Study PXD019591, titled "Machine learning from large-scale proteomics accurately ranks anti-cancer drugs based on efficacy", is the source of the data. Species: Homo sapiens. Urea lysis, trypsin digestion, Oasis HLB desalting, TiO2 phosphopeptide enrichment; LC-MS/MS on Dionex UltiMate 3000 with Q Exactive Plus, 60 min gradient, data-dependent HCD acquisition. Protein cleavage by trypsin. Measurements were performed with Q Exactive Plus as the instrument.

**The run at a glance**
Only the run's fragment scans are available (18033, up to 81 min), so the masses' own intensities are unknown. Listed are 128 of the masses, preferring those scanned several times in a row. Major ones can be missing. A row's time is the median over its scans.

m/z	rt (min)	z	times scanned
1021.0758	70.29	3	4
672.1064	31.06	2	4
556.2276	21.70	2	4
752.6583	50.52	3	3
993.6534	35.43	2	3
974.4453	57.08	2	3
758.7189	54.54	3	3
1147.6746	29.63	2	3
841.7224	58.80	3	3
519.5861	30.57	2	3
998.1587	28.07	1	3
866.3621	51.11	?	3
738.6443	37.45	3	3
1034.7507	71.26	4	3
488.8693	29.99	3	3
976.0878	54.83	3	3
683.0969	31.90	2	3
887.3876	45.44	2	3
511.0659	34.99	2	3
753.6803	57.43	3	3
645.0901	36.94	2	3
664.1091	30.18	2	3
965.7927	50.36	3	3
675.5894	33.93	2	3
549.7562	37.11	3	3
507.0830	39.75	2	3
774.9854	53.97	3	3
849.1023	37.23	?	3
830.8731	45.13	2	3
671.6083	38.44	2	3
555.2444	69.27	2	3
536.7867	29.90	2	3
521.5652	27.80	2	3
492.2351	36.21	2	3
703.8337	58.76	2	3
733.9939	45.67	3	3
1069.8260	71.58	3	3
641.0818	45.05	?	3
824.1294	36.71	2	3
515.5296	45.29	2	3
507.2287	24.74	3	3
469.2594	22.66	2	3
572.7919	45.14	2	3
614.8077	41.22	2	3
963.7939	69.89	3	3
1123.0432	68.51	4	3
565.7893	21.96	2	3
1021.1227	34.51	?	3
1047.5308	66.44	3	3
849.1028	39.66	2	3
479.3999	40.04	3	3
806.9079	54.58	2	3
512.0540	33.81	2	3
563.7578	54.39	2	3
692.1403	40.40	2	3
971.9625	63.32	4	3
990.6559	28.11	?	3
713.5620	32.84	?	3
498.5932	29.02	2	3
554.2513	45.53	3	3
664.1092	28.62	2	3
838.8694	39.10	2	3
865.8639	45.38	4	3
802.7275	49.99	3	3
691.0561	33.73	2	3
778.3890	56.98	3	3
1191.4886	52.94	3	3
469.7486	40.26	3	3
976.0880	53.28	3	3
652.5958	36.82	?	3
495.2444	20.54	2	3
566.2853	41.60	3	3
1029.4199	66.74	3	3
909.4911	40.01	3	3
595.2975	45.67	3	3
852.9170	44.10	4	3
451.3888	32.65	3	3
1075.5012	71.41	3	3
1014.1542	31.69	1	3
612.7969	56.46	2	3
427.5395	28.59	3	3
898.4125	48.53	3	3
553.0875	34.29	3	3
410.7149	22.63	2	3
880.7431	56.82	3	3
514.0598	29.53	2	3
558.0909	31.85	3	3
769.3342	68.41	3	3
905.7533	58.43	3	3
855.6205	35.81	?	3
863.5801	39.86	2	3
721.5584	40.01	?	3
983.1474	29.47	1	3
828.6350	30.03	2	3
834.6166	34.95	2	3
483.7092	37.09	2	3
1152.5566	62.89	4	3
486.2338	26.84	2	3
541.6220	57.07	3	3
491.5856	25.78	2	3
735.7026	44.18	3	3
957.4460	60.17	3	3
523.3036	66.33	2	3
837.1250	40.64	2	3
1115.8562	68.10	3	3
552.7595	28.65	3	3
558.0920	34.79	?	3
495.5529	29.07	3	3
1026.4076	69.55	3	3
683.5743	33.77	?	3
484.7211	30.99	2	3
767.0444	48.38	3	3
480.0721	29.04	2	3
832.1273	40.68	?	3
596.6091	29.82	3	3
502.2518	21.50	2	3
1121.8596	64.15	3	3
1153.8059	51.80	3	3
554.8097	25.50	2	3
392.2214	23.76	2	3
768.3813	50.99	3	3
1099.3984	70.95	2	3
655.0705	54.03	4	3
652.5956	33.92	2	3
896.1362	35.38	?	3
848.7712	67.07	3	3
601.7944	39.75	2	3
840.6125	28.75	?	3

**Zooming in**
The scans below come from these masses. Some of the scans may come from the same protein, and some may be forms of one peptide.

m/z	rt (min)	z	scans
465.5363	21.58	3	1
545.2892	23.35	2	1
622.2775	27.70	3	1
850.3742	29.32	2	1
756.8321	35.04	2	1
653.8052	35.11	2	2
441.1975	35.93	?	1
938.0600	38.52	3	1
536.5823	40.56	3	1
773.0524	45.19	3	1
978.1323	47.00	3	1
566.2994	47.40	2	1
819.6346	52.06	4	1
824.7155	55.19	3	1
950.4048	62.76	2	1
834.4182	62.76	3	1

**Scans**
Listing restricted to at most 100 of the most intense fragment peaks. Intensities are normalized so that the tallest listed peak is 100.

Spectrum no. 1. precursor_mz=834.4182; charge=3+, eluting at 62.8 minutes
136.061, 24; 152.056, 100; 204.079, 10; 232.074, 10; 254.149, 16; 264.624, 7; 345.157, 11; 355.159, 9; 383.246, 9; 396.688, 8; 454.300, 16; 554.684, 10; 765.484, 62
Ion assignments: y7 765.484 | y7²⁺ 383.246 | b3-H2O 254.149 | int PEQ 355.159
Rank 1: ASLVALPEQTASEEET[Phospho]PPPLLTK
Match probability: 20%
Runners-up: AS[Phospho]LVALPEQTASEEETPPPLLTK 20%; ASLVALPEQTAS[Phospho]EEETPPPLLTK 15%; ASLVALPEQT[Phospho]ASEEETPPPLLTK 5%; another sequence or form 40%
Protein: Apoptotic chromatin condensation inducer in the nucleus (ACIN1, Q9UKV3), if the peptide is right

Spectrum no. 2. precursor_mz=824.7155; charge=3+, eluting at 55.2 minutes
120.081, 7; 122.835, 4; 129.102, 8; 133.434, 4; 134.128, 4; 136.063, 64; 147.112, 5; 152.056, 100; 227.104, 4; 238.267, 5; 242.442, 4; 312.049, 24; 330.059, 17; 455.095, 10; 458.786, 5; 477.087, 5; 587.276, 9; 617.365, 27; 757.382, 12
Ion assignments: y1 147.112 | y5 617.365 | b5 587.276 | b7 757.382 | y1-H2O 129.102
Rank 1: RSDLDLGYEPEGSASPT[Phospho]PPYLK
Match probability: 25%
Runners-up: RSDLDLGYEPEGSAS[Phospho]PTPPYLK 20%; RSDLDLGY[Phospho]EPEGSASPTPPYLK 10%; another sequence or form 45%
Protein: Axin-1 (AXIN1, O15169), if the peptide is right

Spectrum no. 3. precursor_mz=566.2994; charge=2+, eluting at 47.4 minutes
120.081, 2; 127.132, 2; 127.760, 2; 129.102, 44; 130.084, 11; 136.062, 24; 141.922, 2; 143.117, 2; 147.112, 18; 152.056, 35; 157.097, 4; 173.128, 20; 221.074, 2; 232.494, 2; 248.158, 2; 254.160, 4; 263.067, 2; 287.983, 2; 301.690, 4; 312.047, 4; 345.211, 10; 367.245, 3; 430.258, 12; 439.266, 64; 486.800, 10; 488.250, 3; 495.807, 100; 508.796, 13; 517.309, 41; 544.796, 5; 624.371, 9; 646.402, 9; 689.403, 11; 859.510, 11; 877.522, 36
Ion assignments: none made
Rank 1: none found

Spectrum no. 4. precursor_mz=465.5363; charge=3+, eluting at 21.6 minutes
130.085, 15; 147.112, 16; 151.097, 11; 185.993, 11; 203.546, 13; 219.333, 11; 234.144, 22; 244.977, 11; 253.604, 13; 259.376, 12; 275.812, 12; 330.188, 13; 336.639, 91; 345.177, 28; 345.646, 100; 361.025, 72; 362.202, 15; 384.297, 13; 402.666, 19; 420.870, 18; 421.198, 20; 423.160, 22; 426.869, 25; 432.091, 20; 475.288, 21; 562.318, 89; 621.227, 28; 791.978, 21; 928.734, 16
Ion assignments: y1 147.112 | y2 234.144 | y3 362.202 | y4 475.288 | y5 562.318 | y6²⁺ 330.188 | y1-NH3 130.085 | y3-NH3 345.177 | b4-NH3 423.160
Rank 1: QSHSES[Phospho]PSLQSK
Match probability: 80%
Runners-up: QSHS[Phospho]ESPSLQSK 10%; QS[Phospho]HSESPSLQSK 5%
Protein: Serine/arginine repetitive matrix protein 2 (SRRM2, Q9UQ35)

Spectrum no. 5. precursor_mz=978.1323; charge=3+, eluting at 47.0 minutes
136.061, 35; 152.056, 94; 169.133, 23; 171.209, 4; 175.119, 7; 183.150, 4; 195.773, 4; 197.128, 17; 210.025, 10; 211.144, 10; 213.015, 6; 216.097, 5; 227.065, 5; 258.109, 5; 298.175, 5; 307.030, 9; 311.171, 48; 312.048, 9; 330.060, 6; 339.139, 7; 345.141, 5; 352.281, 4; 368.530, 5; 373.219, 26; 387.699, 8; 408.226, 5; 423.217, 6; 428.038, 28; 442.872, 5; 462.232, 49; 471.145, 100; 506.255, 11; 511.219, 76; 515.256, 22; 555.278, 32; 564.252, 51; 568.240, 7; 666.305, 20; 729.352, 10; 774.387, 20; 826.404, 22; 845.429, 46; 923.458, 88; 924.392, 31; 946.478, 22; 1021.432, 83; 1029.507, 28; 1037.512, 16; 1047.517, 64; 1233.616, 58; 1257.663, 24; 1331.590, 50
Ion assignments: y1 175.119 | y3 373.219 | y8 924.392 | y9 1021.432 | y9²⁺ 511.219 | y10²⁺ 568.240 | y12 1331.590 | y12²⁺ 666.305 | b4 339.139 | b6 564.252 | b8 774.387 | b8²⁺ 387.699 | b9 845.429 | b9²⁺ 423.217 | b10 946.478 | b11 1047.517 | b13 1257.663 | y7-H3PO4 729.352 | y8-H3PO4 826.404 | y9-H3PO4 923.458 | y9-H3PO4²⁺ 462.232 | y10-H3PO4 1037.512 | y12-H3PO4 1233.616 | b11-H2O 1029.507 | b11-H2O²⁺ 515.256 | int PV-CO 169.133 | int PL-CO 183.150 | int PV 197.128 | int PL 211.144 | int SQ 216.097 | int QE 258.109 | int PLS 298.175 | int PVN 311.171 | int SQE 345.141 | int PVNP 408.226 | int PLSQE 555.278
Rank 1: HGGSPQPLATTPLSQEPVNPPSEAS[Phospho]PTR
Match probability: 90%
Runners-up: HGGSPQPLATTPLSQEPVNPPS[Phospho]EASPTR 10%
Protein: Serine/arginine repetitive matrix protein 2 (SRRM2, Q9UQ35)

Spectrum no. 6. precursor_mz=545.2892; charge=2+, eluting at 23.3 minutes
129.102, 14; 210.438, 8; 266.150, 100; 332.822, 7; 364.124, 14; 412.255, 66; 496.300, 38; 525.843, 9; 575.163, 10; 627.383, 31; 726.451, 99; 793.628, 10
Ion assignments: y4 412.255 | y6 627.383 | y7 726.451 | b3 364.124 | y1-H2O 129.102 | b3-H3PO4 266.150 | precursor-H3PO4²⁺ 496.300
Rank 1: S[Phospho]PVVSKPPAK
Match probability: 90%
Runners-up: none found
Protein: TATA element modulatory factor (TMF1, P82094)

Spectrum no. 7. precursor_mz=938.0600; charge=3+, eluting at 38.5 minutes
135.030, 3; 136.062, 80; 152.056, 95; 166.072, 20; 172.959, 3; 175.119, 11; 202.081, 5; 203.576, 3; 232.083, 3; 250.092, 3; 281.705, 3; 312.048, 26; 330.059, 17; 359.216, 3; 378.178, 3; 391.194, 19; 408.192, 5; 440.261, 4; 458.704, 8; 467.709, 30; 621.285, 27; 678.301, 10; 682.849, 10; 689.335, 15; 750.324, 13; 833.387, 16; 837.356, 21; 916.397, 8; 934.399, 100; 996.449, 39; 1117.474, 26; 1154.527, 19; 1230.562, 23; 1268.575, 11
Ion assignments: y1 175.119 | y3 391.194 | y5 621.285 | y6 750.324 | y7 837.356 | y8 934.399 | y8²⁺ 467.709 | b6 689.335 | b8 833.387 | b9 996.449 | b11 1154.527 | b12 1268.575 | b13²⁺ 678.301 | y8-H2O 916.397 | y8-H2O²⁺ 458.704 | y10-H3PO4 1117.474 | y11-H3PO4 1230.562 | b4-NH3 408.192 | int NS 202.081
Rank 1: RGPNYTSGYGTNSELS[Phospho]NPSETESER
Match probability: 98%
Runners-up: none found
Protein: RNA-binding protein FXR1 (FXR1, P51114)

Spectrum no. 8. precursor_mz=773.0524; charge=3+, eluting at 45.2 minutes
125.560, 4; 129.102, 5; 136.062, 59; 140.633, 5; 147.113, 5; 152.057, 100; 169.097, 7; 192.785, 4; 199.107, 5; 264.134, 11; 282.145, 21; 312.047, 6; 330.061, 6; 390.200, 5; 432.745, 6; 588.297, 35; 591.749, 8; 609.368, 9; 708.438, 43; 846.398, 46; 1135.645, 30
Ion assignments: y1 147.113 | y4 390.200 | y6 588.297 | y12²⁺ 591.749 | b5 609.368 | b6 708.438 | b11 1135.645 | y1-H2O 129.102
Rank 1: IRPLEVPTTAGPASAST[Phospho]PTDGAK
Match probability: 45%
Runners-up: IRPLEVPTTAGPASAS[Phospho]TPTDGAK 20%; IRPLEVPTTAGPAS[Phospho]ASTPTDGAK 20%
Protein: Proline-rich protein 12 (PRR12, Q9ULL5)

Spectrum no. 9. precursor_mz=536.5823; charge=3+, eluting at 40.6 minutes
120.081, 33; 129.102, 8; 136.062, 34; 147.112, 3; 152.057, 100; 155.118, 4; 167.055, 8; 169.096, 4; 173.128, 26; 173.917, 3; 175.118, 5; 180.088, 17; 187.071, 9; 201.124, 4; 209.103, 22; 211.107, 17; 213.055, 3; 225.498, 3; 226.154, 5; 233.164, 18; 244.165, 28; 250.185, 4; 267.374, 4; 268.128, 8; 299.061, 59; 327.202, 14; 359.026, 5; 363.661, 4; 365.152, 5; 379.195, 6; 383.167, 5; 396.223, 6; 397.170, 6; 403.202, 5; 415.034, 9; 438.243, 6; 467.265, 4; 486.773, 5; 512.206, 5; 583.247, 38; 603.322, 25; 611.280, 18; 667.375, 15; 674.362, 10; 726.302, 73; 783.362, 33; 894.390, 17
Ion assignments: y1 147.112 | y2 244.165 | y4 512.206 | y5 583.247 | y7 783.362 | b2 209.103 | b4 383.167 | b6 611.280 | b7 726.302 | y1-H2O 129.102 | y2-H2O 226.154 | y3-H3PO4 327.202 | b4-H2O 365.152 | b9-H2O 894.390
Rank 1: HASSLDDVSLAST[Phospho]PK
Match probability: 90%
Runners-up: HASSLDDVSLAS[Phospho]TPK 5%
Protein: Nucleoprotein TPR (TPR, P12270)

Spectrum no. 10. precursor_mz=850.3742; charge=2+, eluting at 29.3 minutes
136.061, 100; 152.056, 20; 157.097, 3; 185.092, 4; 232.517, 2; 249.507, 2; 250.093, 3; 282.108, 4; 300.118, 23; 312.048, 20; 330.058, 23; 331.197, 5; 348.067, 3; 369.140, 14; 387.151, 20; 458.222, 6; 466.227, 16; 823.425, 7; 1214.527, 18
Ion assignments: y3 331.197 | y12 1214.527 | b2 185.092 | b3 300.118 | b4 387.151 | b3-H2O 282.108 | b4-H2O 369.140 | a2 157.097
Rank 1: PSDSVSST[Phospho]PAATSTPSK
Match probability: 30%
Runners-up: PSDSVSSTPAATST[Phospho]PSK 25%; PSDSVSSTPAATS[Phospho]TPSK 10%; PSDSVSS[Phospho]TPAATSTPSK 5%; another sequence or form 30%
Protein: Cip1-interacting zinc finger protein (CIZ1, Q9ULV3), if the peptide is right

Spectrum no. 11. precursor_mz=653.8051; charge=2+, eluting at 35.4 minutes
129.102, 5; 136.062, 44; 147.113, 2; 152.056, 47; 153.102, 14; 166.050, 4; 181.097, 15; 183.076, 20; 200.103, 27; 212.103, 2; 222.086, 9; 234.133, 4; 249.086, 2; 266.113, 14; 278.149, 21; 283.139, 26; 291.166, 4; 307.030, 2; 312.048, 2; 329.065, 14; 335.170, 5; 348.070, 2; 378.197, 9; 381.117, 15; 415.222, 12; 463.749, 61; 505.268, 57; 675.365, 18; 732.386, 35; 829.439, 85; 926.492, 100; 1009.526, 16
Ion assignments: y1 147.113 | y3 291.166 | y4 378.197 | y7 675.365 | y8 732.386 | y9 829.439 | y9²⁺ 415.222 | y10 926.492 | y10²⁺ 463.749 | b2 200.103 | b3 381.117 | y1-H2O 129.102 | y11-H3PO4 1009.526 | y11-H3PO4²⁺ 505.268 | b2-NH3 183.076 | b3-H3PO4 283.139
Rank 1: AQT[Phospho]PPGPSLSGSK
Match probability: 99%
Runners-up: none found
Protein: Serine/arginine repetitive matrix protein 2 (SRRM2, Q9UQ35)

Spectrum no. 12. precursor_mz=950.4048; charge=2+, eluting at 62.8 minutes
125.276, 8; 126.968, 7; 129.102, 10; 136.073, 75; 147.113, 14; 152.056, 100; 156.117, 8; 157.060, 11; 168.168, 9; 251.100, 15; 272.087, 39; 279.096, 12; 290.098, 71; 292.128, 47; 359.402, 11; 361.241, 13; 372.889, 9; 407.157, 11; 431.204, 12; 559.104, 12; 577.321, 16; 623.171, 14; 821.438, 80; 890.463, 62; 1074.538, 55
Ion assignments: y1 147.113 | y3 361.241 | y5 577.321 | y7 821.438 | b3 290.098 | y1-H2O 129.102 | y8-H3PO4 890.463 | y10-H3PO4 1074.538 | b2-H2O 157.060 | b3-H2O 272.087 | int DY-CO 251.100 | int DY 279.096 | int YQ 292.128 | int DYQ 407.157
Rank 1: SSDYQFPSS[Phospho]PFTDTLK
Match probability: 80%
Runners-up: SSDYQFPS[Phospho]SPFTDTLK 10%
Protein: Protein TASOR (TASOR, Q9UK61)

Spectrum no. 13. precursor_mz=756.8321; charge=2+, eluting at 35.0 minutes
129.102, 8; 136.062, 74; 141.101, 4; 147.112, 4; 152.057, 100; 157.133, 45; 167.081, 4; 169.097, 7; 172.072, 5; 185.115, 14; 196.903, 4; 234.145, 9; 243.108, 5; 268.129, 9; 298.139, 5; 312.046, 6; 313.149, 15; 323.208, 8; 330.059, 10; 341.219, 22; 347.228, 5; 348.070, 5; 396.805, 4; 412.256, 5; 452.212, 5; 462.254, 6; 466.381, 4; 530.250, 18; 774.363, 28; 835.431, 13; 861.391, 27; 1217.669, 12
Ion assignments: y1 147.112 | y2 234.145 | y3 347.228 | y4 462.254 | y1-H2O 129.102 | y8-H3PO4 774.363 | y9-H3PO4 861.391 | y11-H3PO4²⁺ 530.250 | a2 157.133
Rank 1: AINGPTSAS[Phospho]GDDISK
Match probability: 90%
Runners-up: AINGPTS[Phospho]ASGDDISK 5%
Protein: RNA-binding protein FXR1 (FXR1, P51114)

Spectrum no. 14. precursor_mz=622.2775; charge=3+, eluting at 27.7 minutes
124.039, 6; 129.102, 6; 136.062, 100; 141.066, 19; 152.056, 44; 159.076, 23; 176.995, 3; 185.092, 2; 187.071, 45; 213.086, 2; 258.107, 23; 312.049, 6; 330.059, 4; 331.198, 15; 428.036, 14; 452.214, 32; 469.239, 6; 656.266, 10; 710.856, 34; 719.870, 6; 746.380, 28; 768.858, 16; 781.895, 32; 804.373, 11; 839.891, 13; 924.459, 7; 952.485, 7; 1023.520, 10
Ion assignments: y15²⁺ 768.858 | y16²⁺ 804.373 | y17²⁺ 839.891 | b2 187.071 | b3 258.107 | y15-H3PO4²⁺ 719.870 | a2 159.076
Rank 1: GEAASAQPLGQGPSSGQS[Phospho]R
Match probability: 20%
Runners-up: GEAASAQPLGQGPS[Phospho]SGQSR 15%; GEAASAQPLGQGPSS[Phospho]GQSR 15%; ADAEENLEDAM[Oxidation]EEVRK 10%; another sequence or form 40%
Protein: Isoform 3 of Alpha-N-acetylgalactosaminide alpha-2,6-sialyltransferase 6 (ST6GALNAC6, Q969X2-3), if the peptide is right

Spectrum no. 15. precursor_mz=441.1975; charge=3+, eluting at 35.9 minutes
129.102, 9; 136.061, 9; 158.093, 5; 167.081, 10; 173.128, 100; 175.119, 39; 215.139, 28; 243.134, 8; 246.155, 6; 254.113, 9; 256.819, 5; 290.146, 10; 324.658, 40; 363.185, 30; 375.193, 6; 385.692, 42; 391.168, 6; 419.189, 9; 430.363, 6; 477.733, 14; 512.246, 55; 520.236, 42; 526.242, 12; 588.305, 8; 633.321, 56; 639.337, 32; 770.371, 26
Ion assignments: y1 175.119 | y2 290.146 | y3 419.189 | y4 520.236 | y5 633.321 | y6 770.371 | y6²⁺ 385.692 | y8²⁺ 477.733 | y1-NH3 158.093 | y9-H3PO4²⁺ 512.246 | a2 173.128 | int LT 215.139
Rank 1: SLS[Phospho]PSHLTEDR
Match probability: 98%
Runners-up: none found
Protein: Zinc finger CCCH domain-containing protein 13 (ZC3H13, Q5T200)

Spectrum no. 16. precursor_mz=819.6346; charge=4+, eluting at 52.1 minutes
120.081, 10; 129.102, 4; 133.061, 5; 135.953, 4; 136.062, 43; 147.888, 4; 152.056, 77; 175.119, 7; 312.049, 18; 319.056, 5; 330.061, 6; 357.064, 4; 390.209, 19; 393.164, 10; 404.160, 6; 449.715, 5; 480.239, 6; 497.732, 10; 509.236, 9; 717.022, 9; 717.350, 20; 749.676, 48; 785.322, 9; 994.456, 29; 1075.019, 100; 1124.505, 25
Ion assignments: y1 175.119 | y3 390.209 | y9 994.456 | y9²⁺ 497.732 | y20³⁺ 749.676 | b4 404.160 | y20-H3PO4²⁺ 1075.019 | b8-H2O 785.322 | int PPAQD 509.236 | Imm-F 120.081
Rank 1: M[Oxidation]GQAPSQSLLPPAQDQPRS[Phospho]PVPSAFSDQSR
Match probability: 60%
Runners-up: another sequence or form 40%
Protein: Serine/arginine repetitive matrix protein 2 (SRRM2, Q9UQ35), if the peptide is right

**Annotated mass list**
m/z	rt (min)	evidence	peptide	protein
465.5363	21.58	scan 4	QSHSES[Phospho]PSLQSK (site uncertain)	SRRM2
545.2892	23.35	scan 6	S[Phospho]PVVSKPPAK	TMF1
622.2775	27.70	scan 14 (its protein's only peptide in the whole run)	GEAASAQPLGQGPSSGQS[Phospho]R (only a guess)	ST6GALNAC6, if the peptide is right (rests on one peptide)
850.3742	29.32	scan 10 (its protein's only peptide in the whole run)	PSDSVSST[Phospho]PAATSTPSK (only a guess)	CIZ1, if the peptide is right (rests on one peptide)
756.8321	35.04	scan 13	AINGPTSAS[Phospho]GDDISK (site uncertain)	FXR1
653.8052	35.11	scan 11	AQT[Phospho]PPGPSLSGSK	SRRM2
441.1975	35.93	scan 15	SLS[Phospho]PSHLTEDR	ZC3H13
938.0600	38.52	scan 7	RGPNYTSGYGTNSELS[Phospho]NPSETESER	FXR1
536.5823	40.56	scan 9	HASSLDDVSLAST[Phospho]PK (site uncertain)	TPR
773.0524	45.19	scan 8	IRPLEVPTTAGPASAST[Phospho]PTDGAK (site uncertain)	PRR12
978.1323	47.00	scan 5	HGGSPQPLATTPLSQEPVNPPSEAS[Phospho]PTR (site uncertain)	SRRM2
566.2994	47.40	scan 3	unknown	-
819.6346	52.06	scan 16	M[Oxidation]GQAPSQSLLPPAQDQPRS[Phospho]PVPSAFSDQSR (uncertain)	SRRM2, if the peptide is right
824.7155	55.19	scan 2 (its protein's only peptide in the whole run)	RSDLDLGYEPEGSASPT[Phospho]PPYLK (only a guess)	AXIN1, if the peptide is right (rests on one peptide)
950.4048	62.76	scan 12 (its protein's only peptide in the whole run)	SSDYQFPSS[Phospho]PFTDTLK (site uncertain)	TASOR (rests on one peptide)
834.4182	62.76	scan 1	ASLVALPEQTASEEET[Phospho]PPPLLTK (only a guess)	ACIN1, if the peptide is right

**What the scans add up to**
- Scans 4, 5 and 11: 3 peptides of Serine/arginine repetitive matrix protein 2 (SRRM2, Q9UQ35). These scans cover residues 374-401, 1001-1013 and 1078-1089 of its 2752 residues. Scan 16 may belong here too.
- Scans 7 and 13: 2 peptides of RNA-binding protein FXR1 (FXR1, P51114). These scans cover residues 391-415 and 579-593 of its 621 residues.